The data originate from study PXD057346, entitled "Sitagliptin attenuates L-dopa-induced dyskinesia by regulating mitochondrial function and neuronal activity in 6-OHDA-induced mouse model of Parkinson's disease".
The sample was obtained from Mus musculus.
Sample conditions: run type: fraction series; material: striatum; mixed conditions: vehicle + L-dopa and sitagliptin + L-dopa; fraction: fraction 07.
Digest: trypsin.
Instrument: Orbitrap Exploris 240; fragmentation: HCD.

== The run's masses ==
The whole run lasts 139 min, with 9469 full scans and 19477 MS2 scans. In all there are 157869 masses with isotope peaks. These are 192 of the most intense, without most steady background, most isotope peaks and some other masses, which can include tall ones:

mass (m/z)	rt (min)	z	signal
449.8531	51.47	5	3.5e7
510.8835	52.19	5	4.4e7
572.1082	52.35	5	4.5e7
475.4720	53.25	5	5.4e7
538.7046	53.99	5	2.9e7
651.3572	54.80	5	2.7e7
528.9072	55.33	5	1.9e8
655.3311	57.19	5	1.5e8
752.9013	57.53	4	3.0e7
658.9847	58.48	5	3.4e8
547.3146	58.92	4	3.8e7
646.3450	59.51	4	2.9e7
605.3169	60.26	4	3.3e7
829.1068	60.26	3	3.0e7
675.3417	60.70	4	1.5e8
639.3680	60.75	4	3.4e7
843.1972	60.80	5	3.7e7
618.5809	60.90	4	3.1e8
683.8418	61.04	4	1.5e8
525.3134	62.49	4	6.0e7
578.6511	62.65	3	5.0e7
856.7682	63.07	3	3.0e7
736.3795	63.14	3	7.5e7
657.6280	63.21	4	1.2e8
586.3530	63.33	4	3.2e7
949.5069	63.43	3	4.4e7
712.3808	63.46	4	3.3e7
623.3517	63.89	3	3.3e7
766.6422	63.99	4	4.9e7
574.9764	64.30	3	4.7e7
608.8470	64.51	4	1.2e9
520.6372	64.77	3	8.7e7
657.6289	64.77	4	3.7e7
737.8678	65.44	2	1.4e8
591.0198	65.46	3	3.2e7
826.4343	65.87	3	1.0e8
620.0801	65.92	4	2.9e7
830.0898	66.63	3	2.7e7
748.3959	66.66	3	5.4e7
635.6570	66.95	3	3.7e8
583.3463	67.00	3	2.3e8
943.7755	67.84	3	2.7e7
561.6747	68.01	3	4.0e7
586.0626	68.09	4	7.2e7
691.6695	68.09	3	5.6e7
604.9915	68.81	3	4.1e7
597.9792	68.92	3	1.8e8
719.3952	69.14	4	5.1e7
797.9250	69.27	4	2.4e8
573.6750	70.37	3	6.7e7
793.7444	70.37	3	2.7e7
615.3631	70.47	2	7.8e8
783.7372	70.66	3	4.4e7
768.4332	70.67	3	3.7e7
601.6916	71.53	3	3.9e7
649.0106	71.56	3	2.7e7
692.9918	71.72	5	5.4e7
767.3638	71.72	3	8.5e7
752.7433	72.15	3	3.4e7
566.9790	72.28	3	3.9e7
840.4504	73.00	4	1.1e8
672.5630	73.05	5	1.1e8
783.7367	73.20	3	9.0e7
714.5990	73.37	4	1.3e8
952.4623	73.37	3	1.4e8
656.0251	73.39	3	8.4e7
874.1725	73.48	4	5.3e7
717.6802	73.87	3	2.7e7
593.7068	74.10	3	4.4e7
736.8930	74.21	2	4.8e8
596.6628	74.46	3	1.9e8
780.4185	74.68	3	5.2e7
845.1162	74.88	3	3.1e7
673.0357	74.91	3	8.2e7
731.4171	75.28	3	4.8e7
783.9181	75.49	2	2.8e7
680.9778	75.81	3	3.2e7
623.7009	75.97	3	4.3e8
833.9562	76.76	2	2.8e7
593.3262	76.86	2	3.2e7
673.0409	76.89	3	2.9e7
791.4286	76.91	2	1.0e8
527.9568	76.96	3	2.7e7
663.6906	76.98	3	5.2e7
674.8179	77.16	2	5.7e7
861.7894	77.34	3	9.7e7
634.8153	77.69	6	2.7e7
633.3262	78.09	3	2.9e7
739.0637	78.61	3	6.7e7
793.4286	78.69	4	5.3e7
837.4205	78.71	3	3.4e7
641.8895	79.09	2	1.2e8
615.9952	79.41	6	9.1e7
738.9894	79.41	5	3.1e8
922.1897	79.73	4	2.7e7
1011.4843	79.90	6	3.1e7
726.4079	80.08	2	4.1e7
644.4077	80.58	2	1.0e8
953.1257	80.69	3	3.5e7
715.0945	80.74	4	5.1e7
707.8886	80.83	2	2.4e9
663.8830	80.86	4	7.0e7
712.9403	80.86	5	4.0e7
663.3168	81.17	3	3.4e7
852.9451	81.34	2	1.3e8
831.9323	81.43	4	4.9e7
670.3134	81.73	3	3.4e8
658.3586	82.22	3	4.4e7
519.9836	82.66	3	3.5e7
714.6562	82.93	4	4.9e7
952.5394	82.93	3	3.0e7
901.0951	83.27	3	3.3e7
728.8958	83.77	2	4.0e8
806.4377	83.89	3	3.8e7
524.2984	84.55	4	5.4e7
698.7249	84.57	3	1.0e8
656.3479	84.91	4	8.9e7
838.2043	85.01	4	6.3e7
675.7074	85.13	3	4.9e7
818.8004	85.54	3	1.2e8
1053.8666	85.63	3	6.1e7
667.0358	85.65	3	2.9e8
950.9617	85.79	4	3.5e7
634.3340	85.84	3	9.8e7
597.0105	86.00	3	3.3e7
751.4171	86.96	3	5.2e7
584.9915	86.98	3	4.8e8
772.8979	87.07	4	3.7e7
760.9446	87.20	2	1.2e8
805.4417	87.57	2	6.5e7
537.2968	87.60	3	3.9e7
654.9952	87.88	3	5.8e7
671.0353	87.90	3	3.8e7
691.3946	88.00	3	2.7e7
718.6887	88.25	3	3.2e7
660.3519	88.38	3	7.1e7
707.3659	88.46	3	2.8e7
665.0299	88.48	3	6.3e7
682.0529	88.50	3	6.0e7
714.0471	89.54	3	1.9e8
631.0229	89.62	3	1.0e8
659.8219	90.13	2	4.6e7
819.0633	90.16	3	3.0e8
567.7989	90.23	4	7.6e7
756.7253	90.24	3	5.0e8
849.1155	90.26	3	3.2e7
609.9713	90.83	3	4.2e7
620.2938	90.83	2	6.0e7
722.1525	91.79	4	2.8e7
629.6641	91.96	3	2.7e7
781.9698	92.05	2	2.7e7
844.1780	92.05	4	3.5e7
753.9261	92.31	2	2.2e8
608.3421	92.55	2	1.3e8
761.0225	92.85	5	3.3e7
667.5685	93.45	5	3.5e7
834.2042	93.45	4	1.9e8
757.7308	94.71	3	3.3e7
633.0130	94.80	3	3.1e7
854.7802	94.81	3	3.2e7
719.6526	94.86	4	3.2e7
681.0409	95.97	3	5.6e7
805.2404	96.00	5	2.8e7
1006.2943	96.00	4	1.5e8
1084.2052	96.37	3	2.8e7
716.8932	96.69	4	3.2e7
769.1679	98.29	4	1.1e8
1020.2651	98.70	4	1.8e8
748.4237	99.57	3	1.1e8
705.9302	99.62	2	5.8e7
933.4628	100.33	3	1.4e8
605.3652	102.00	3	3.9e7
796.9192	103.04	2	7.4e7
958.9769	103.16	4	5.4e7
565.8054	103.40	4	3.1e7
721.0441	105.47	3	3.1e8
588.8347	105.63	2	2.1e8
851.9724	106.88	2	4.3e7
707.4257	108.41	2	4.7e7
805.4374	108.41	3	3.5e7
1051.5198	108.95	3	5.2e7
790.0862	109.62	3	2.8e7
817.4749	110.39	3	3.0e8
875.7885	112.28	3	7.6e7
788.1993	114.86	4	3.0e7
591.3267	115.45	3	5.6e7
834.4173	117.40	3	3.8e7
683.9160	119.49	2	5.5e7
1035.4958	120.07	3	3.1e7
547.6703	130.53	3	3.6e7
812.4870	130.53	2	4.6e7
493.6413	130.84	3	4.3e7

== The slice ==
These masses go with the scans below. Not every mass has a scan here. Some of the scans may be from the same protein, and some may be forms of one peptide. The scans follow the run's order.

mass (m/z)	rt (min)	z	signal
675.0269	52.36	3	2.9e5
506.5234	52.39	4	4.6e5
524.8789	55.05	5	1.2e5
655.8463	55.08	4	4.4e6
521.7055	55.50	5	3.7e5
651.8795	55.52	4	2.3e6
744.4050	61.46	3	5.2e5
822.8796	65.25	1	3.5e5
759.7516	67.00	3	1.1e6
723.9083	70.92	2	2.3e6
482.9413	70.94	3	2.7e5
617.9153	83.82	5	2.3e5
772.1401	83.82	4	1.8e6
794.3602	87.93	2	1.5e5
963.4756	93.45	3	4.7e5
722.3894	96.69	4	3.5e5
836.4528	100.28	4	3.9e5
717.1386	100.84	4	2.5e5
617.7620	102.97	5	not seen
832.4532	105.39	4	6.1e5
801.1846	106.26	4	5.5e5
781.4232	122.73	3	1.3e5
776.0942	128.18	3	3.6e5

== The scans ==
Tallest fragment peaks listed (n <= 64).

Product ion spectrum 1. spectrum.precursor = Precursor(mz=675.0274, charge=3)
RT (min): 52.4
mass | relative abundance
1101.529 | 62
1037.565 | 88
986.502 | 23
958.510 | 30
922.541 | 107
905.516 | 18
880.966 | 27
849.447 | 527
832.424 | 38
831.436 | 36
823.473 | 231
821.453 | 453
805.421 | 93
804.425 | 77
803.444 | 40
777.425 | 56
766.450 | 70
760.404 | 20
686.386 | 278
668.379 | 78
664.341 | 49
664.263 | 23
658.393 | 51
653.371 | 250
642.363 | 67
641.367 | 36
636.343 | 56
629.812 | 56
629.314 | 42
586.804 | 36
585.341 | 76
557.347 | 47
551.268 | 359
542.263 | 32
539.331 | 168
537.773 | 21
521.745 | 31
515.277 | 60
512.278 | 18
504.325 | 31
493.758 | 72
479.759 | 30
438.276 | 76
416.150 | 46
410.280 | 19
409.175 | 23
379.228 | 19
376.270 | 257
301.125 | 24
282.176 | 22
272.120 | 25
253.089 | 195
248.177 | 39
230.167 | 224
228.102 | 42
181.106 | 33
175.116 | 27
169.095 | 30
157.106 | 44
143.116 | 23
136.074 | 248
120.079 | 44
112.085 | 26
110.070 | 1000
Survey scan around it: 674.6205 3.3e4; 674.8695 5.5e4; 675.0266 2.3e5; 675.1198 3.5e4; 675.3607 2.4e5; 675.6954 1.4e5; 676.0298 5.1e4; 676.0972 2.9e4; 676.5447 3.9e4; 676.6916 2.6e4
Proposed peptides:
  RPAIFTYHDVGLNYK[+229.1629]	0.99
Fragment annotation: 376.270 -> y(1), 539.331 -> y(2), 653.371 -> y(3), 766.450 -> y(4), 823.473 -> y(5), 922.541 -> y(6), 1037.565 -> y(7), 438.276 -> b(4), 585.341 -> b(5), 686.386 -> b(6), 849.447 -> b(7), 986.502 -> b(8), 493.758 -> b(8)²⁺, 1101.529 -> b(9), 551.268 -> b(9)²⁺, 629.314 -> b(11)²⁺, 636.343 -> y(3)-NH3, 905.516 -> y(6)-NH3, 668.379 -> b(6)-H2O, 831.436 -> b(7)-H2O, 832.424 -> b(7)-NH3, 542.263 -> b(9)-H2O²⁺, 410.280 -> a(4), 557.347 -> a(5), 658.393 -> a(6), 821.453 -> a(7), 958.510 -> a(8), 169.095 -> internal-PA, 253.089 -> internal-HD, 272.120 -> internal-DVG, 282.176 -> internal-PAI, 301.125 -> internal-YH, 409.175 -> internal-HDVG, 416.150 -> internal-YHD, 110.070 -> Imm-H, 112.085 -> Imm-R-NH3, 120.079 -> Imm-F, 136.074 -> Imm-Y, 230.167 -> whole tag, 629.812 -> b(11)²⁺ 13C

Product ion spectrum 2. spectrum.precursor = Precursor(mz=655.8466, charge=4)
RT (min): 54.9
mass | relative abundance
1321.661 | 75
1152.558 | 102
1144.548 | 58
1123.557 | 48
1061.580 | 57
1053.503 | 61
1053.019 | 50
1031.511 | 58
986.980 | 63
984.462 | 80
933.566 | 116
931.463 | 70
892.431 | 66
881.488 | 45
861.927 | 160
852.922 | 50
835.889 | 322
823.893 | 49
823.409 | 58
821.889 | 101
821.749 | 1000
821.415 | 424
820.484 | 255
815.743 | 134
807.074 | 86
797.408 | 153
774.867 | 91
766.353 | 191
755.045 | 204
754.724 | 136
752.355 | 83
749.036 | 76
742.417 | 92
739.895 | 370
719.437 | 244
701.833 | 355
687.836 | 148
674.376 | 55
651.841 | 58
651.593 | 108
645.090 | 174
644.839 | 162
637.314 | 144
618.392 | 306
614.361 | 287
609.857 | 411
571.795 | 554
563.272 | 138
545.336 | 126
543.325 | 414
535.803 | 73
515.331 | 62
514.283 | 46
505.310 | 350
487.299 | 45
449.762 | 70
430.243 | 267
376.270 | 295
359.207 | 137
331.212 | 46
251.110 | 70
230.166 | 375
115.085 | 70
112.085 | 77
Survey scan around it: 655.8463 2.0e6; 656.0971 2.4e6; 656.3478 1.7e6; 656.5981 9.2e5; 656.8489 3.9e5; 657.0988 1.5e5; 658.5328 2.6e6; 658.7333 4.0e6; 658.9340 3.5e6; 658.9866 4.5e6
Proposed peptides:
  [+229.1629]-EALAQREDMEERITTLEK[+229.1629]	0.99
Fragment annotation: 376.270 -> y(1), 505.310 -> y(2), 618.392 -> y(3), 719.437 -> y(4), 820.484 -> y(5), 933.566 -> y(6), 545.336 -> y(7)²⁺, 609.857 -> y(8)²⁺, 674.376 -> y(9)²⁺, 739.895 -> y(10)²⁺, 797.408 -> y(11)²⁺, 861.927 -> y(12)²⁺, 754.724 -> y(17)³⁺, 359.207 -> b(1), 430.243 -> b(2), 543.325 -> b(3), 614.361 -> b(4), 742.417 -> b(5), 449.762 -> b(6)²⁺, 514.283 -> b(7)²⁺, 571.795 -> b(8)²⁺, 637.314 -> b(9)²⁺, 701.833 -> b(10)²⁺, 766.353 -> b(11)²⁺, 563.272 -> b(12)³⁺, 749.036 -> b(17)³⁺, 487.299 -> y(2)-H2O, 852.922 -> y(12)-H2O²⁺, 931.463 -> y(13)-NH3²⁺, 881.488 -> b(6)-NH3, 835.889 -> b(12)-NH3²⁺, 892.431 -> b(13)-NH3²⁺, 331.212 -> a(1), 515.331 -> a(3), 651.593 -> precursor-NH3⁴⁺, 112.085 -> Imm-R-NH3, 230.166 -> whole tag, 651.841 -> precursor-NH3⁴⁺ 13C

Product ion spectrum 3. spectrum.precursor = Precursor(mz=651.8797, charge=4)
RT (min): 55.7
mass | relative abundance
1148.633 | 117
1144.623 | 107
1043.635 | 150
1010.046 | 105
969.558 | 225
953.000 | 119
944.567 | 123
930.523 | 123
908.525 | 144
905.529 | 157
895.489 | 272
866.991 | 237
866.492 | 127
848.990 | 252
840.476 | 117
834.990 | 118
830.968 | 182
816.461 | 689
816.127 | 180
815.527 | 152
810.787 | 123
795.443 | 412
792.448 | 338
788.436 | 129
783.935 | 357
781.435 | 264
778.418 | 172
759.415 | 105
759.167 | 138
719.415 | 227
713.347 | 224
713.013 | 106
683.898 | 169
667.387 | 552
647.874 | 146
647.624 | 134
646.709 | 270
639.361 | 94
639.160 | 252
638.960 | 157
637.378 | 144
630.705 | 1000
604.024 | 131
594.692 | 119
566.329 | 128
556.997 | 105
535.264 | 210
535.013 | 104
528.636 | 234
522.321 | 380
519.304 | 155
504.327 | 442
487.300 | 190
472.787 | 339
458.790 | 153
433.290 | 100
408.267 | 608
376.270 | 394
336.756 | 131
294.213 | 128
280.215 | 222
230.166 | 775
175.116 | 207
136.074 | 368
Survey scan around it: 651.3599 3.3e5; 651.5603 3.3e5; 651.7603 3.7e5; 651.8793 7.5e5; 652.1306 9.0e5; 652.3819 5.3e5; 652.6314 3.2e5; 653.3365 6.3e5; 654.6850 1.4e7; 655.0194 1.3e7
Proposed peptides:
  [+229.1629]-K[+229.1629]IDEVPSRAELIQYQK[+229.1629]	0.99
Fragment annotation: 376.270 -> y(1), 504.327 -> y(2), 667.387 -> y(3), 795.443 -> y(4), 908.525 -> y(5), 781.435 -> y(11)²⁺, 830.968 -> y(12)²⁺, 895.489 -> y(13)²⁺, 953.000 -> y(14)²⁺, 294.213 -> b(1)²⁺, 815.527 -> b(3), 408.267 -> b(3)²⁺, 944.567 -> b(4), 472.787 -> b(4)²⁺, 1043.635 -> b(5), 522.321 -> b(5)²⁺, 792.448 -> b(10)²⁺, 528.636 -> b(10)³⁺, 848.990 -> b(11)²⁺, 566.329 -> b(11)³⁺, 905.529 -> b(12)²⁺, 604.024 -> b(12)³⁺, 969.558 -> b(13)²⁺, 646.709 -> b(13)³⁺, 487.300 -> y(2)-NH3, 778.418 -> y(4)-NH3, 683.898 -> b(8)-NH3²⁺, 719.415 -> b(9)-NH3²⁺, 783.935 -> b(10)-NH3²⁺, 840.476 -> b(11)-NH3²⁺, 647.624 -> precursor-NH3⁴⁺, 136.074 -> Imm-Y, 230.166 -> whole tag, 647.874 -> precursor-NH3⁴⁺ 13C

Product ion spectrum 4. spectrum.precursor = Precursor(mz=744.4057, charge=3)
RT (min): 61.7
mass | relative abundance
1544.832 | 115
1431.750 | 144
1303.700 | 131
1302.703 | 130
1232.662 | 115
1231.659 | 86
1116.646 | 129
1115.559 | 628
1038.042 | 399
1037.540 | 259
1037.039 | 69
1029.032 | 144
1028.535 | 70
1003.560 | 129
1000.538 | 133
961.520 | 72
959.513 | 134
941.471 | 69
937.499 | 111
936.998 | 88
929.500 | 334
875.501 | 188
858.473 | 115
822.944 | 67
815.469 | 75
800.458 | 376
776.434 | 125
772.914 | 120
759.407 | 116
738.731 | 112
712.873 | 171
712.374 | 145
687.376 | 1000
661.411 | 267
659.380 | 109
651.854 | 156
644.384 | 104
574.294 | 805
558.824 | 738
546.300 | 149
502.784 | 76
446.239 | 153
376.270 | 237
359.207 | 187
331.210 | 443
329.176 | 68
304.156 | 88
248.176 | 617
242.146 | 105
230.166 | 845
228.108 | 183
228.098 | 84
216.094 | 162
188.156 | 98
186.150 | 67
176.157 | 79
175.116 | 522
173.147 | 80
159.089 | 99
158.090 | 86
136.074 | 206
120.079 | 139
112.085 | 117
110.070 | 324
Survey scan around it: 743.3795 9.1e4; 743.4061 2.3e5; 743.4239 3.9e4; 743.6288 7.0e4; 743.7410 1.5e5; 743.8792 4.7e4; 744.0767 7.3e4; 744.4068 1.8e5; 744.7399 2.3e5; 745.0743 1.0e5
Proposed peptides:
  [+229.1629]-ESQLLEADLQVDK[+229.1629]ER	0.99
Fragment annotation: 175.116 -> y(1), 304.156 -> y(2), 661.411 -> y(3), 331.210 -> y(3)²⁺, 776.434 -> y(4), 875.501 -> y(5), 1003.560 -> y(6), 1116.646 -> y(7), 558.824 -> y(7)²⁺, 1231.659 -> y(8), 1302.703 -> y(9), 651.854 -> y(9)²⁺, 1431.750 -> y(10), 1544.832 -> y(11), 772.914 -> y(11)²⁺, 936.998 -> y(14)²⁺, 359.207 -> b(1), 446.239 -> b(2), 574.294 -> b(3), 687.376 -> b(4), 800.458 -> b(5), 929.500 -> b(6), 1000.538 -> b(7), 1115.559 -> b(8), 158.090 -> y(1)-NH3, 644.384 -> y(3)-NH3, 759.407 -> y(4)-NH3, 858.473 -> y(5)-NH3, 546.300 -> a(3), 659.380 -> a(4), 738.731 -> precursor-NH3³⁺, 216.094 -> internal-SQ, 242.146 -> internal-QL, 329.176 -> internal-SQL, 112.085 -> Imm-R-NH3, 230.166 -> whole tag, 937.499 -> y(14)²⁺ 13C, 1232.662 -> y(8) 13C, 1303.700 -> y(9) 13C

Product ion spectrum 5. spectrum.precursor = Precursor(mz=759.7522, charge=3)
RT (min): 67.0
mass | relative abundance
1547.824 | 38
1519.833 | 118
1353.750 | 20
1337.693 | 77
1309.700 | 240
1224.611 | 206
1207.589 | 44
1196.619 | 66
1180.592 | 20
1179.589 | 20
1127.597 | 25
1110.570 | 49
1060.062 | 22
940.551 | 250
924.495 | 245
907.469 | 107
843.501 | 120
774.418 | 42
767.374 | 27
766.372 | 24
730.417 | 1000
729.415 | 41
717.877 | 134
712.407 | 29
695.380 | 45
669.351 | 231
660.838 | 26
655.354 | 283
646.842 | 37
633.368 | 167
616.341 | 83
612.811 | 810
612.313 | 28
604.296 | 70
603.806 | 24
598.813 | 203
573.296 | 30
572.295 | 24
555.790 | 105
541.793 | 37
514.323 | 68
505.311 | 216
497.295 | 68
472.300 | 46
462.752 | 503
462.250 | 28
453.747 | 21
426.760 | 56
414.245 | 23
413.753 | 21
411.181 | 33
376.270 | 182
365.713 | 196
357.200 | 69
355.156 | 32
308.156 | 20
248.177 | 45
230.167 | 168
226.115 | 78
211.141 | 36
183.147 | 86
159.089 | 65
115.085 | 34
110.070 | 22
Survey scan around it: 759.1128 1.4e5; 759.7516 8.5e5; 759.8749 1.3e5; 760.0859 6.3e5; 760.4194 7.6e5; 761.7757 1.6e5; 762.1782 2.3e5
Proposed peptides:
  [+229.1629]-QRPPTDWNLPLPQEK[+229.1629]	0.99
Fragment annotation: 376.270 -> y(1), 505.311 -> y(2), 633.368 -> y(3), 730.417 -> y(4), 365.713 -> y(4)²⁺, 843.501 -> y(5), 940.551 -> y(6), 1353.750 -> y(9), 514.323 -> b(2), 924.495 -> b(6), 462.752 -> b(6)²⁺, 1110.570 -> b(7), 555.790 -> b(7)²⁺, 1224.611 -> b(8), 612.811 -> b(8)²⁺, 1337.693 -> b(9), 669.351 -> b(9)²⁺, 717.877 -> b(10)²⁺, 1547.824 -> b(11), 774.418 -> b(11)²⁺, 616.341 -> y(3)-NH3, 712.407 -> y(4)-H2O, 357.200 -> y(4)-NH3²⁺, 497.295 -> b(2)-NH3, 907.469 -> b(6)-NH3, 453.747 -> b(6)-H2O²⁺, 1207.589 -> b(8)-NH3, 603.806 -> b(8)-H2O²⁺, 604.296 -> b(8)-NH3²⁺, 660.838 -> b(9)-NH3²⁺, 1196.619 -> a(8), 1309.700 -> a(9), 1519.833 -> a(11), 183.147 -> internal-LP-CO, 211.141 -> internal-LP, 226.115 -> internal-PQ, 355.156 -> internal-PQE, 411.181 -> internal-PPTD, 159.089 -> Imm-W, 230.167 -> whole tag

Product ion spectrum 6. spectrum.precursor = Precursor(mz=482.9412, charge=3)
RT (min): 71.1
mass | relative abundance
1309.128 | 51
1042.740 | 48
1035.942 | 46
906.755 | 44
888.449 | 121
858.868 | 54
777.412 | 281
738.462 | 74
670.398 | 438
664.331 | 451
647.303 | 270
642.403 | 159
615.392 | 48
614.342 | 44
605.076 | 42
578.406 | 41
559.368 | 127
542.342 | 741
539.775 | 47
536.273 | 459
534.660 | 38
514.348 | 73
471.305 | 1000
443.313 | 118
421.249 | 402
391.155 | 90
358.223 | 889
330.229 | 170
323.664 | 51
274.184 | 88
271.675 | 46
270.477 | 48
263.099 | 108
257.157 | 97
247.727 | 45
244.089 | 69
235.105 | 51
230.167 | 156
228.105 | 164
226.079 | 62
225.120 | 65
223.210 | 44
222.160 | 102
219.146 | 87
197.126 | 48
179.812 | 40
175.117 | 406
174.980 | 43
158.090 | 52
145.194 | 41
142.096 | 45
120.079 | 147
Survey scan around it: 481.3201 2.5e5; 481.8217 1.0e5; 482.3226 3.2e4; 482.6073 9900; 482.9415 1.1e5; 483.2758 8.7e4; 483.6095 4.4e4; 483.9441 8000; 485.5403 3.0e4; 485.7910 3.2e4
Proposed peptides:
  [+229.1629]-QIAQLQDFVR	0.99
Fragment annotation: 175.117 -> y(1), 274.184 -> y(2), 421.249 -> y(3), 536.273 -> y(4), 664.331 -> y(5), 777.412 -> y(6), 358.223 -> b(1), 471.305 -> b(2), 542.342 -> b(3), 670.398 -> b(4), 158.090 -> y(1)-NH3, 257.157 -> y(2)-NH3, 647.303 -> y(5)-NH3, 323.664 -> y(5)-H2O²⁺, 888.449 -> y(7)-NH3, 330.229 -> a(1), 443.313 -> a(2), 514.348 -> a(3), 642.403 -> a(4), 235.105 -> internal-DF-CO, 244.089 -> internal-QD, 263.099 -> internal-DF, 391.155 -> internal-QDF, 120.079 -> Imm-F, 230.167 -> whole tag

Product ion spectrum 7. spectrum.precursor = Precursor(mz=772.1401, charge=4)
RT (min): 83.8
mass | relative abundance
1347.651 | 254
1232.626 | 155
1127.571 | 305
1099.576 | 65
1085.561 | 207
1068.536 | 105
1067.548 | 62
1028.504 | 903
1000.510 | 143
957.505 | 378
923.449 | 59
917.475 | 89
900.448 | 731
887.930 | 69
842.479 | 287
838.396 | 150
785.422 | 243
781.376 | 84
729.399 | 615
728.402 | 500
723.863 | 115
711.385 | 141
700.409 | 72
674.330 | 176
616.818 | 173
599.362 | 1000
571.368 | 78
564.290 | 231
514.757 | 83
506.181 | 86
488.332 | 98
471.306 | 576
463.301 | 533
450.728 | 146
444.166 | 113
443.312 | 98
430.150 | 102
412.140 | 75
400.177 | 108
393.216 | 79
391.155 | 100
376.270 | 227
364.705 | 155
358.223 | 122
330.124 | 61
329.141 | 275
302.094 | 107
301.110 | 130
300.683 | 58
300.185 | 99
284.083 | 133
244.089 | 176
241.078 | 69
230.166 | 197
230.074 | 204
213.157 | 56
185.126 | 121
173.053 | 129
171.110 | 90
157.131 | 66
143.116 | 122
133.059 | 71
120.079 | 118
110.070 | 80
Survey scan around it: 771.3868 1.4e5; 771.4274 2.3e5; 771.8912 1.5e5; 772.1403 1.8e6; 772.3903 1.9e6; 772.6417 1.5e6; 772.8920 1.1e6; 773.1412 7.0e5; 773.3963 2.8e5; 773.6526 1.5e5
Proposed peptides:
  [+229.1629]-AGLQEGDQVLAVNDVDFQDIEHSK[+229.1629]	0.99
Fragment annotation: 376.270 -> y(1), 463.301 -> y(2), 300.683 -> y(3)²⁺, 729.399 -> y(4), 842.479 -> y(5), 957.505 -> y(6), 1085.561 -> y(7), 1232.626 -> y(8), 616.818 -> y(8)²⁺, 1347.651 -> y(9), 674.330 -> y(9)²⁺, 723.863 -> y(10)²⁺, 781.376 -> y(11)²⁺, 838.396 -> y(12)²⁺, 887.930 -> y(13)²⁺, 923.449 -> y(14)²⁺, 358.223 -> b(2), 471.306 -> b(3), 599.362 -> b(4), 728.402 -> b(5), 785.422 -> b(6), 900.448 -> b(7), 1028.504 -> b(8), 1127.571 -> b(9), 711.385 -> y(4)-H2O, 1067.548 -> y(7)-H2O, 1068.536 -> y(7)-NH3, 443.312 -> a(3), 571.368 -> a(4), 700.409 -> a(5), 1000.510 -> a(8), 1099.576 -> a(9), 143.116 -> internal-GL-CO, 157.131 -> internal-LA-CO, 171.110 -> internal-GL, 173.053 -> internal-GD, 185.126 -> internal-LA, 213.157 -> internal-VL, 230.074 -> internal-ND, 244.089 -> internal-DQ, 284.083 -> internal-EGD-H2O, 301.110 -> internal-GDQ, 302.094 -> internal-EGD, 329.141 -> internal-VND, 330.124 -> internal-DVD, 391.155 -> internal-DFQ, 400.177 -> internal-GDQV, 430.150 -> internal-QEGD, 444.166 -> internal-NDVD, 506.181 -> internal-DFQD, 110.070 -> Imm-H, 120.079 -> Imm-F, 230.166 -> whole tag

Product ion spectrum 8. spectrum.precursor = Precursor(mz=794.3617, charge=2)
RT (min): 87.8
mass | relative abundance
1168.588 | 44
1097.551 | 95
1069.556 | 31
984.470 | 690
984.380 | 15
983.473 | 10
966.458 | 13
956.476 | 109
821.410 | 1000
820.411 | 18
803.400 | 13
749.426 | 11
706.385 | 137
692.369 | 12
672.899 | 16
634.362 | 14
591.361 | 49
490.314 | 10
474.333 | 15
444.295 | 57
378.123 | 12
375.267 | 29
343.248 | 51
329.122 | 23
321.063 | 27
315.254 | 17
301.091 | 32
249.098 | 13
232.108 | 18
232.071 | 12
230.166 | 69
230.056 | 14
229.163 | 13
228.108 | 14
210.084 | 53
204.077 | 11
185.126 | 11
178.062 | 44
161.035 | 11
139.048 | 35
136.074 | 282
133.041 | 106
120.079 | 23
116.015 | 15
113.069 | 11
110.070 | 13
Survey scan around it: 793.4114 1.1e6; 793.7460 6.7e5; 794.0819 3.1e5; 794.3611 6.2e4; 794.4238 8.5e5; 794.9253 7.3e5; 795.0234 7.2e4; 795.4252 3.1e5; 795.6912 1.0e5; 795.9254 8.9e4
Proposed peptides: no reliable match

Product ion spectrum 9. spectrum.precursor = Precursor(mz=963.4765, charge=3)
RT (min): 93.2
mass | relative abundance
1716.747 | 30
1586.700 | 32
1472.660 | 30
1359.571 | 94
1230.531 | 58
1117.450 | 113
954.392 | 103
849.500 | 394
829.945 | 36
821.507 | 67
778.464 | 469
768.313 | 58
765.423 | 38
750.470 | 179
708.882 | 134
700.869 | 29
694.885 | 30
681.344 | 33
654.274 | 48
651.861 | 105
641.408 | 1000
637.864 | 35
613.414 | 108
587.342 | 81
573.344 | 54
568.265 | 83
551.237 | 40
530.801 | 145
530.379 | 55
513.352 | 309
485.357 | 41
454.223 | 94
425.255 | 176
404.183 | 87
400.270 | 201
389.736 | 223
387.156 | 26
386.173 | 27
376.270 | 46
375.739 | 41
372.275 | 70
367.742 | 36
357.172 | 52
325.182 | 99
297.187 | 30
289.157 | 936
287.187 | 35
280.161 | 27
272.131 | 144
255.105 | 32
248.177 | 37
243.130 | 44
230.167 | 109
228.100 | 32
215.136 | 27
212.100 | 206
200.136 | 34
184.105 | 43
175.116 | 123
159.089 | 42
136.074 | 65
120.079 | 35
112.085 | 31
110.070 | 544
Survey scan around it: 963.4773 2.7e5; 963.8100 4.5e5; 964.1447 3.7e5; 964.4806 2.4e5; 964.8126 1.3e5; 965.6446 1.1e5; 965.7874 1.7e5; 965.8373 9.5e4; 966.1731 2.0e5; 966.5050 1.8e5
Proposed peptides:
  [+229.1629]-GIIQHAPNLENIELYWNSYN[+0.9840]NR	0.99
Fragment annotation: 175.116 -> y(1), 289.157 -> y(2), 404.183 -> y(3), 654.274 -> y(5), 768.313 -> y(6), 954.392 -> y(7), 1117.450 -> y(8), 1230.531 -> y(9), 1359.571 -> y(10), 1472.660 -> y(11), 1586.700 -> y(12), 287.187 -> b(1), 400.270 -> b(2), 513.352 -> b(3), 641.408 -> b(4), 778.464 -> b(5), 389.736 -> b(5)²⁺, 849.500 -> b(6), 425.255 -> b(6)²⁺, 530.801 -> b(8)²⁺, 587.342 -> b(9)²⁺, 651.861 -> b(10)²⁺, 708.882 -> b(11)²⁺, 765.423 -> b(12)²⁺, 829.945 -> b(13)²⁺, 272.131 -> y(2)-NH3, 386.173 -> y(3)-H2O, 387.156 -> y(3)-NH3, 372.275 -> a(2), 485.357 -> a(3), 613.414 -> a(4), 750.470 -> a(5), 821.507 -> a(6), 184.105 -> internal-PN-CO, 212.100 -> internal-PN, 215.136 -> internal-LE-CO, 243.130 -> internal-LE, 325.182 -> internal-PNL, 357.172 -> internal-NLE, 454.223 -> internal-PNLE, 568.265 -> internal-PNLEN, 681.344 -> internal-PNLENI, 110.070 -> Imm-H, 112.085 -> Imm-R-NH3, 136.074 -> Imm-Y, 159.089 -> Imm-W, 230.167 -> whole tag

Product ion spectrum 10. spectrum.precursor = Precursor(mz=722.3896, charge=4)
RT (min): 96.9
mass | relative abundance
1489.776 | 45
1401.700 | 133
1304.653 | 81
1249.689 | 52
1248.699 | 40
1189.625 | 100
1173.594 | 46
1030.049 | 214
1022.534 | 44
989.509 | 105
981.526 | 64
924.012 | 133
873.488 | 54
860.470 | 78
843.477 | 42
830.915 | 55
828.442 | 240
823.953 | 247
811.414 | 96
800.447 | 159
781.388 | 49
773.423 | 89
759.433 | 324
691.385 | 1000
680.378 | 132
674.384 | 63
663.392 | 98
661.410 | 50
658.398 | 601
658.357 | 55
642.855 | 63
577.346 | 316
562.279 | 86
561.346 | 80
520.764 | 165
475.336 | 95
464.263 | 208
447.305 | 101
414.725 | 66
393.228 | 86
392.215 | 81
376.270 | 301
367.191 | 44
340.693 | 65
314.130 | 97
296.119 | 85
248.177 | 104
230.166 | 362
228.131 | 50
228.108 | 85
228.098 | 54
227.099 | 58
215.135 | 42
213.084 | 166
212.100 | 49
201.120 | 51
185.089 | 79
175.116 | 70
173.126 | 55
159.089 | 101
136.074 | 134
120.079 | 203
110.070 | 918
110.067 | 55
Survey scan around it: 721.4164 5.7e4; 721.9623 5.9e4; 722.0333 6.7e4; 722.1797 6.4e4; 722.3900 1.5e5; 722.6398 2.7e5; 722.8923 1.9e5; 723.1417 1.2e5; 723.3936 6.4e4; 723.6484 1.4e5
Proposed peptides: no reliable match

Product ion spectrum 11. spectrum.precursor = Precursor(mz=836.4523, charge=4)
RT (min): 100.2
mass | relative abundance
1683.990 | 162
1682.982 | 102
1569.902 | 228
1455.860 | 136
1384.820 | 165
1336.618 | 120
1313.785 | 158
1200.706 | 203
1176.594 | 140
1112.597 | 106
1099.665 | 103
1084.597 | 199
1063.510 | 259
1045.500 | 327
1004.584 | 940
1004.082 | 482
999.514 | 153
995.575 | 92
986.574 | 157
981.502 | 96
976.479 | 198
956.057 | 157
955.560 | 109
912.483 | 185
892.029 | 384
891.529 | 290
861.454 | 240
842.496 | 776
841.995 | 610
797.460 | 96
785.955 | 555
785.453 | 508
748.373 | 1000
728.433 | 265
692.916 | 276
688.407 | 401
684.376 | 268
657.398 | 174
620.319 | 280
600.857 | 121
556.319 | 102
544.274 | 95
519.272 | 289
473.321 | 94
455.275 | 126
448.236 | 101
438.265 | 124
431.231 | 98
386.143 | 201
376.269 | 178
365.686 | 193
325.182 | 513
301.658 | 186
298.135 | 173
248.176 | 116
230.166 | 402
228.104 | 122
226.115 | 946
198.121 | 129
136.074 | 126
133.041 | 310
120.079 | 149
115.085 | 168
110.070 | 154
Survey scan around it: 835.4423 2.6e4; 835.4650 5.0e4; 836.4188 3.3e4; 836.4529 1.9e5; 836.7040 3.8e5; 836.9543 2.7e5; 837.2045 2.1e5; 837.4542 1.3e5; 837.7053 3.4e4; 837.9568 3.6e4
Proposed peptides:
  [+229.1629]-M[+15.9949]AATQIDSLC[+57.0215]PQVINAALTLAARPQSK[+229.1629]	0.99
Fragment annotation: 376.269 -> y(1), 688.407 -> y(4), 986.574 -> y(7), 1099.665 -> y(8), 1200.706 -> y(9), 600.857 -> y(9)²⁺, 1313.785 -> y(10), 657.398 -> y(10)²⁺, 1384.820 -> y(11), 692.916 -> y(11)²⁺, 1455.860 -> y(12), 728.433 -> y(12)²⁺, 1569.902 -> y(13), 785.453 -> y(13)²⁺, 1682.982 -> y(14), 841.995 -> y(14)²⁺, 891.529 -> y(15)²⁺, 955.560 -> y(16)²⁺, 1004.082 -> y(17)²⁺, 448.236 -> b(2), 519.272 -> b(3), 620.319 -> b(4), 748.373 -> b(5), 861.454 -> b(6), 976.479 -> b(7), 1063.510 -> b(8), 1176.594 -> b(9), 1336.618 -> b(10), 995.575 -> y(17)-NH3²⁺, 455.275 -> b(3)-CH4SO, 556.319 -> b(4)-CH4SO, 684.376 -> b(5)-CH4SO, 797.460 -> b(6)-CH4SO, 912.483 -> b(7)-CH4SO, 999.514 -> b(8)-CH4SO, 1045.500 -> b(8)-H2O, 1112.597 -> b(9)-CH4SO, 198.121 -> internal-PQ-CO, 226.115 -> internal-PQ, 325.182 -> internal-PQV, 386.143 -> internal-C[+57.0215]PQ, 438.265 -> internal-PQVI, 133.041 -> Imm-C(cam), 230.166 -> whole tag, 785.955 -> y(13)²⁺ 13C, 842.496 -> y(14)²⁺ 13C, 892.029 -> y(15)²⁺ 13C, 956.057 -> y(16)²⁺ 13C, 1004.584 -> y(17)²⁺ 13C, 1683.990 -> y(14) 13C

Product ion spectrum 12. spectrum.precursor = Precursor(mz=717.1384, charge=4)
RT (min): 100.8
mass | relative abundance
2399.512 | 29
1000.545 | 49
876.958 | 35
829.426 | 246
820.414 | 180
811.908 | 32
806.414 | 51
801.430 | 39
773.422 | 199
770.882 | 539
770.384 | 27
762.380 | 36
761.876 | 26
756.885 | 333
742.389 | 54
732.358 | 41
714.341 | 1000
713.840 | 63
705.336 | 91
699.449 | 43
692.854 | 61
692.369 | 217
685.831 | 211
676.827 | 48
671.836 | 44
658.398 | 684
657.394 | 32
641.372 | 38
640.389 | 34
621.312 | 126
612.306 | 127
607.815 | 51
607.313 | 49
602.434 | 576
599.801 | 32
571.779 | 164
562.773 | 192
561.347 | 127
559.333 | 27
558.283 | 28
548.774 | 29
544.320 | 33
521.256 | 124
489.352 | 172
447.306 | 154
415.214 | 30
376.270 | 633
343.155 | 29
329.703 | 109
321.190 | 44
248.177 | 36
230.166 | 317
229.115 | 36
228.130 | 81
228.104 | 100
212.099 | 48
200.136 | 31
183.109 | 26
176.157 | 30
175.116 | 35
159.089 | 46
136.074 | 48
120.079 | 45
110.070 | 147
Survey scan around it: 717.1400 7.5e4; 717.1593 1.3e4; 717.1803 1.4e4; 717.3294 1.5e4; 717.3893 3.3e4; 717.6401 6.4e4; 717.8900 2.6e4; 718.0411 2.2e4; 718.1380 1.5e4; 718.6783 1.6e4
Proposed peptides:
  [+229.1629]-YALN[+0.9840]HPDTVEGLVLINIDPNAK[+229.1629]	0.95
Fragment annotation: 376.270 -> y(1), 447.306 -> y(2), 561.347 -> y(3), 658.398 -> y(4), 329.703 -> y(4)²⁺, 773.422 -> y(5), 1000.545 -> y(7), 801.430 -> y(20)³⁺, 692.369 -> b(4), 829.426 -> b(5), 415.214 -> b(5)²⁺, 521.256 -> b(7)²⁺, 571.779 -> b(8)²⁺, 621.312 -> b(9)²⁺, 685.831 -> b(10)²⁺, 714.341 -> b(11)²⁺, 770.882 -> b(12)²⁺, 820.414 -> b(13)²⁺, 876.958 -> b(14)²⁺, 544.320 -> y(3)-NH3, 640.389 -> y(4)-H2O, 641.372 -> y(4)-NH3, 321.190 -> y(4)-NH3²⁺, 559.333 -> b(3)-H2O, 562.773 -> b(8)-H2O²⁺, 612.306 -> b(9)-H2O²⁺, 676.827 -> b(10)-H2O²⁺, 705.336 -> b(11)-H2O²⁺, 761.876 -> b(12)-H2O²⁺, 811.908 -> b(13)-NH3²⁺, 200.136 -> internal-IN-CO, 212.099 -> internal-PN, 228.130 -> internal-IN, 229.115 -> internal-LN[+0.9840], 343.155 -> internal-NID, 110.070 -> Imm-H, 136.074 -> Imm-Y, 230.166 -> whole tag, 762.380 -> b(12)-H2O²⁺ 13C

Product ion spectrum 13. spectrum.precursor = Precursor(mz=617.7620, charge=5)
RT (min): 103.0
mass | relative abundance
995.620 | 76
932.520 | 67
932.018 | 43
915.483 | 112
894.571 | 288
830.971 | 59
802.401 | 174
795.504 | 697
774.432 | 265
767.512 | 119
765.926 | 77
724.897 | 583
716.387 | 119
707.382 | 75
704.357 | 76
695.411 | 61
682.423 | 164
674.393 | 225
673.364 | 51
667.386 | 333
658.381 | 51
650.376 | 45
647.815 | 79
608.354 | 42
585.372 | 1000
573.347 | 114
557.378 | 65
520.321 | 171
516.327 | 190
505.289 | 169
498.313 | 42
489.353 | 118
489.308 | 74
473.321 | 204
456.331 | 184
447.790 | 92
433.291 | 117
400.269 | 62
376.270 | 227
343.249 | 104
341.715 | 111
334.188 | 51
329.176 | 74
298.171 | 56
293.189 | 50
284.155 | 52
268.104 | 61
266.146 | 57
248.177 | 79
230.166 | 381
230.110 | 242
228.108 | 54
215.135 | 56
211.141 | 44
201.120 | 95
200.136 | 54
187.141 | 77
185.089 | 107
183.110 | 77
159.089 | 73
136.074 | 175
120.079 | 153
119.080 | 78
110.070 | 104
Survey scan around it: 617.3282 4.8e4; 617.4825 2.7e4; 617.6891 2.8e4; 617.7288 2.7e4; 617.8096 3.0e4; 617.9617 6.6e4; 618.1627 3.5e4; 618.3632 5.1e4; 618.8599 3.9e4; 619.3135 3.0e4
Proposed peptides:
  [+229.1629]-LLEPLVTQVTTLVN[+0.9840]TSNK[+229.1629]GPSGK[+229.1629]	0.95
Fragment annotation: 376.270 -> y(1), 433.291 -> y(2), 520.321 -> y(3), 674.393 -> y(5), 516.327 -> y(6)²⁺, 573.347 -> y(7)²⁺, 667.386 -> y(9)²⁺, 724.897 -> y(10)²⁺, 774.432 -> y(11)²⁺, 830.971 -> y(12)²⁺, 932.018 -> y(14)²⁺, 343.249 -> b(1), 456.331 -> b(2), 585.372 -> b(3), 682.423 -> b(4), 795.504 -> b(5), 894.571 -> b(6), 995.620 -> b(7), 608.354 -> y(8)-NH3²⁺, 658.381 -> y(9)-H2O²⁺, 716.387 -> y(10)-NH3²⁺, 557.378 -> a(3), 767.512 -> a(5), 183.110 -> internal-VT-H2O, 185.089 -> internal-PS, 187.141 -> internal-TL-CO, 201.120 -> internal-VT, 211.141 -> internal-PL, 215.135 -> internal-TL, 230.110 -> internal-TQ, 329.176 -> internal-VTQ, 230.166 -> whole tag, 932.520 -> y(14)²⁺ 13C

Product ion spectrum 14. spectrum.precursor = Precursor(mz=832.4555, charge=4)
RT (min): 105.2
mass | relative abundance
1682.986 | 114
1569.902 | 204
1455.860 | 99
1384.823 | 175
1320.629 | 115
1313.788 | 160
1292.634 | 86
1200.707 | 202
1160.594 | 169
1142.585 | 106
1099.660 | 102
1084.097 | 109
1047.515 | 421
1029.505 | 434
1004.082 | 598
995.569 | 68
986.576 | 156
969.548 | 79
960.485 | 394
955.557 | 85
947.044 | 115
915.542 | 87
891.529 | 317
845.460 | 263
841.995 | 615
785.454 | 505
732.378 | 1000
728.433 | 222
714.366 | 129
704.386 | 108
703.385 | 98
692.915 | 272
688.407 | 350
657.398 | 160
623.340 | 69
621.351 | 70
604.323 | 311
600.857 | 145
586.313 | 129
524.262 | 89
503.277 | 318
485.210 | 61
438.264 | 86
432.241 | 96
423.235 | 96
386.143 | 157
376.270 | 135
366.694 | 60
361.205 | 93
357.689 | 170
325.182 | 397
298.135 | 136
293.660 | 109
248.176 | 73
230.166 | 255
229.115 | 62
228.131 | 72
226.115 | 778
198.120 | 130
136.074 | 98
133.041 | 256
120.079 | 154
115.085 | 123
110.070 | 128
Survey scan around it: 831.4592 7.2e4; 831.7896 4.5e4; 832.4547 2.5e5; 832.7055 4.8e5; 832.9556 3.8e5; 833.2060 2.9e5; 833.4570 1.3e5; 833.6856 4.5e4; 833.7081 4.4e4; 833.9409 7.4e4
Relative to scan 11, this peptide measures about 15.99 Da lighter. The peaks in common include that scan's y(12)²⁺, y(13), y(13)²⁺, y(14), y(14)²⁺, y(15)²⁺, y(16)²⁺ and y(17)²⁺. Moved by the same mass: that scan's b(2) to 432.241, b(3) to 503.277, b(4) to 604.323, b(5) to 732.378, b(6) to 845.460.
Proposed peptides:
  [+229.1629]-MAATQIDSLC[+57.0215]PQVINAALTLAARPQSK[+229.1629]	0.99
Fragment annotation: 376.270 -> y(1), 688.407 -> y(4), 915.542 -> y(6), 986.576 -> y(7), 1099.660 -> y(8), 1200.707 -> y(9), 600.857 -> y(9)²⁺, 1313.788 -> y(10), 657.398 -> y(10)²⁺, 1384.823 -> y(11), 692.915 -> y(11)²⁺, 1455.860 -> y(12), 728.433 -> y(12)²⁺, 1569.902 -> y(13), 785.454 -> y(13)²⁺, 1682.986 -> y(14), 841.995 -> y(14)²⁺, 891.529 -> y(15)²⁺, 955.557 -> y(16)²⁺, 1004.082 -> y(17)²⁺, 1084.097 -> y(18)²⁺, 361.205 -> b(1), 432.241 -> b(2), 503.277 -> b(3), 604.323 -> b(4), 732.378 -> b(5), 845.460 -> b(6), 960.485 -> b(7), 1047.515 -> b(8), 1160.594 -> b(9), 1320.629 -> b(10), 969.548 -> y(7)-NH3, 947.044 -> y(16)-NH3²⁺, 995.569 -> y(17)-NH3²⁺, 586.313 -> b(4)-H2O, 714.366 -> b(5)-H2O, 1029.505 -> b(8)-H2O, 1142.585 -> b(9)-H2O, 704.386 -> a(5), 1292.634 -> a(10), 198.120 -> internal-PQ-CO, 226.115 -> internal-PQ, 228.131 -> internal-QV, 229.115 -> internal-ID, 325.182 -> internal-PQV, 386.143 -> internal-C[+57.0215]PQ, 438.264 -> internal-PQVI, 485.210 -> internal-C[+57.0215]PQV, 623.340 -> internal-PQVINA, 133.041 -> Imm-C(cam), 230.166 -> whole tag

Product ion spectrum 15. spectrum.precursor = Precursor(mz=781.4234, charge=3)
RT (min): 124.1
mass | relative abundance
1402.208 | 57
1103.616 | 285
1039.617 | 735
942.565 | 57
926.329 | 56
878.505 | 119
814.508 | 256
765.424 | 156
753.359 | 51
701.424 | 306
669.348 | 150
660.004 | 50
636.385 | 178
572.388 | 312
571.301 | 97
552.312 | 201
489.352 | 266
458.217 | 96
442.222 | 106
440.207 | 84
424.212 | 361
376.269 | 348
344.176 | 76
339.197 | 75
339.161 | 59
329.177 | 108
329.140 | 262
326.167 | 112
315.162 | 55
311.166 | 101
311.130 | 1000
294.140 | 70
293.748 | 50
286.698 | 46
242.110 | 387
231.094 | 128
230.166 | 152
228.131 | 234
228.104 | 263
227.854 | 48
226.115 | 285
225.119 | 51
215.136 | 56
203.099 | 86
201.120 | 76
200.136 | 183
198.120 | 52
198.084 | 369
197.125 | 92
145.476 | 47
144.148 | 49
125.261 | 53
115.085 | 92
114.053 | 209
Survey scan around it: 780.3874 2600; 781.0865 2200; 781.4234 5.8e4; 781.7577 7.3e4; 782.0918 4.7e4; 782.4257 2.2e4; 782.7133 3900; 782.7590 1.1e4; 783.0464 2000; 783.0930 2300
Proposed peptides:
  [+42.0106]-AQSINITELNLPQLEM[+15.9949]LK[+229.1629]	0.99
Fragment annotation: 376.269 -> y(1), 489.352 -> y(2), 636.385 -> y(3), 765.424 -> y(4), 878.505 -> y(5), 1103.616 -> y(7), 552.312 -> y(7)²⁺, 114.053 -> b(1), 242.110 -> b(2), 329.140 -> b(3), 442.222 -> b(4), 669.348 -> b(6), 572.388 -> y(3)-CH4SO, 701.424 -> y(4)-CH4SO, 814.508 -> y(5)-CH4SO, 942.565 -> y(6)-CH4SO, 1039.617 -> y(7)-CH4SO, 311.130 -> b(3)-H2O, 424.212 -> b(4)-H2O, 753.359 -> b(7)-NH3, 197.125 -> internal-IT-H2O, 198.120 -> internal-PQ-CO, 200.136 -> internal-IN-CO, 201.120 -> internal-SI, 203.099 -> internal-TE-CO, 215.136 -> internal-IT, 226.115 -> internal-PQ, 228.131 -> internal-IN, 231.094 -> internal-TE, 311.166 -> internal-QSI-H2O, 315.162 -> internal-SIN, 326.167 -> internal-ITE-H2O, 329.177 -> internal-QSI, 339.197 -> internal-LPQ, 344.176 -> internal-ITE, 458.217 -> internal-NITE, 230.166 -> whole tag

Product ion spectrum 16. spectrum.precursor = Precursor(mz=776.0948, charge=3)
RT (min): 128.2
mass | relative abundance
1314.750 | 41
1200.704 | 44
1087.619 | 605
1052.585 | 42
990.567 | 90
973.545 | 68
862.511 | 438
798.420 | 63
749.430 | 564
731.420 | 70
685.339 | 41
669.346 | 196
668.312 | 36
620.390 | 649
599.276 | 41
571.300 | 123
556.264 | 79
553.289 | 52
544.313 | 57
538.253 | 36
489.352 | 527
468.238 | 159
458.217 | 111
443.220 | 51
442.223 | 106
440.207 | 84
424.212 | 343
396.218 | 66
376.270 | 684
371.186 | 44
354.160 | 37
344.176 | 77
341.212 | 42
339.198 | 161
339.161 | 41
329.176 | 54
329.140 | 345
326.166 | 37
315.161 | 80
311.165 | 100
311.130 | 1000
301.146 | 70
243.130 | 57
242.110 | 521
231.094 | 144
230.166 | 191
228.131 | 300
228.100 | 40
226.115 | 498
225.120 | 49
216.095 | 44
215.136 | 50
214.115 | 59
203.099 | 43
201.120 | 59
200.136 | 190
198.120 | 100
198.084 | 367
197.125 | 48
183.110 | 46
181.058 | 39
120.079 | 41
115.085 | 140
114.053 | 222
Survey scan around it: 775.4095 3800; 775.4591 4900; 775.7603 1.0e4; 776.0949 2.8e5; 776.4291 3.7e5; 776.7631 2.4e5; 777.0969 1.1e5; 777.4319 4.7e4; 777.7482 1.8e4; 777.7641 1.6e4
Relative to scan 15, this peptide measures about 15.99 Da lighter. The peaks in common include scan 15's b(1), b(2), b(3), b(4), b(6), y(1) and y(2). Moved by the same mass, divided by the ion's charge: that scan's y(3) to 620.390, y(4) to 749.430, y(5) to 862.511, y(7) to 1087.619, y(7)²⁺ to 544.313.
Proposed peptides:
  [+42.0106]-AQSINITELNLPQLEMLK[+229.1629]	0.99
Fragment annotation: 376.270 -> y(1), 489.352 -> y(2), 620.390 -> y(3), 749.430 -> y(4), 862.511 -> y(5), 990.567 -> y(6), 1087.619 -> y(7), 544.313 -> y(7)²⁺, 1200.704 -> y(8), 1314.750 -> y(9), 114.053 -> b(1), 242.110 -> b(2), 329.140 -> b(3), 442.223 -> b(4), 556.264 -> b(5), 669.346 -> b(6), 731.420 -> y(4)-H2O, 973.545 -> y(6)-NH3, 311.130 -> b(3)-H2O, 424.212 -> b(4)-H2O, 538.253 -> b(5)-H2O, 214.115 -> a(2), 301.146 -> a(3), 183.110 -> internal-SI-H2O, 197.125 -> internal-IT-H2O, 198.084 -> internal-QS-H2O, 198.120 -> internal-PQ-CO, 200.136 -> internal-IN-CO, 201.120 -> internal-SI, 203.099 -> internal-TE-CO, 215.136 -> internal-IT, 216.095 -> internal-QS, 225.120 -> internal-EL-H2O, 226.115 -> internal-PQ, 228.131 -> internal-IN, 231.094 -> internal-TE, 243.130 -> internal-EL, 311.165 -> internal-QSI-H2O, 315.161 -> internal-SIN, 326.166 -> internal-ITE-H2O, 329.176 -> internal-QSI, 339.198 -> internal-LPQ, 341.212 -> internal-INI, 344.176 -> internal-ITE, 371.186 -> internal-QLE, 443.220 -> internal-QSIN, 458.217 -> internal-NITE, 468.238 -> internal-PQLE, 599.276 -> internal-PQLEM, 230.166 -> whole tag

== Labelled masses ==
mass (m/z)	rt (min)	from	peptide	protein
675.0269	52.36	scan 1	RPAIFTYHDVGLNYK[+229.1629]	Ndrg2
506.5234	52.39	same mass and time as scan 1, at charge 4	RPAIFTYHDVGLNYK[+229.1629]	Ndrg2
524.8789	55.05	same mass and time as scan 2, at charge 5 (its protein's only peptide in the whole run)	[+229.1629]-EALAQREDMEERITTLEK[+229.1629]	Ppfia3 (rests on one peptide)
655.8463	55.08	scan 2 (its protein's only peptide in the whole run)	[+229.1629]-EALAQREDMEERITTLEK[+229.1629]	Ppfia3 (rests on one peptide)
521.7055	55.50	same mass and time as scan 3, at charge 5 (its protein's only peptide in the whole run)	[+229.1629]-K[+229.1629]IDEVPSRAELIQYQK[+229.1629]	Ccdc93 (rests on one peptide)
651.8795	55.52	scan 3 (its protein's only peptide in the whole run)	[+229.1629]-K[+229.1629]IDEVPSRAELIQYQK[+229.1629]	Ccdc93 (rests on one peptide)
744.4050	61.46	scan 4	[+229.1629]-ESQLLEADLQVDK[+229.1629]ER	Ophn1
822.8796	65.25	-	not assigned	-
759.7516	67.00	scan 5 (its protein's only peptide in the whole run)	[+229.1629]-QRPPTDWNLPLPQEK[+229.1629]	Synaptic plasticity regulator PANTS (Q3U595) (rests on one peptide)
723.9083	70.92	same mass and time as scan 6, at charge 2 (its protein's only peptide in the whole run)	[+229.1629]-QIAQLQDFVR	Stx5 (rests on one peptide)
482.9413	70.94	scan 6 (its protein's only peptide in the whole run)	[+229.1629]-QIAQLQDFVR	Stx5 (rests on one peptide)
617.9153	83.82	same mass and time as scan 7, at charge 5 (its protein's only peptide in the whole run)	[+229.1629]-AGLQEGDQVLAVNDVDFQDIEHSK[+229.1629]	Pdzd11 (rests on one peptide)
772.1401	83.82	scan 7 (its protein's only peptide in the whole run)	[+229.1629]-AGLQEGDQVLAVNDVDFQDIEHSK[+229.1629]	Pdzd11 (rests on one peptide)
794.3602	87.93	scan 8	not assigned	-
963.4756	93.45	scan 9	[+229.1629]-GIIQHAPNLENIELYWNSYN[+0.9840]NR	Ndrg2
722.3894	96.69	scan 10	not assigned	-
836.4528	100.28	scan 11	[+229.1629]-M[+15.9949]AATQIDSLC[+57.0215]PQVINAALTLAARPQSK[+229.1629]	Ctnna2
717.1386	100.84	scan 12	[+229.1629]-YALN[+0.9840]HPDTVEGLVLINIDPNAK[+229.1629]	Ndrg2
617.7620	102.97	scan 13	[+229.1629]-LLEPLVTQVTTLVN[+0.9840]TSNK[+229.1629]GPSGK[+229.1629]	Ctnna2
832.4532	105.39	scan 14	[+229.1629]-MAATQIDSLC[+57.0215]PQVINAALTLAARPQSK[+229.1629]	Ctnna2
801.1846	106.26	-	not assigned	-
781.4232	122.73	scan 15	[+42.0106]-AQSINITELNLPQLEM[+15.9949]LK[+229.1629]	Pfdn5
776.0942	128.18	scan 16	[+42.0106]-AQSINITELNLPQLEMLK[+229.1629]	Pfdn5

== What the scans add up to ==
- Scans 1, 9 and 12: 3 peptides of Protein NDRG2 (Ndrg2, Q9QYG0). These scans cover residues 62-76, 155-176 and 219-240 of its 371 residues.
- Scans 11, 13 and 14: 2 peptides of Catenin alpha-2 (Ctnna2, Q61301). These scans cover residues 27-49 and 450-476 of its 953 residues.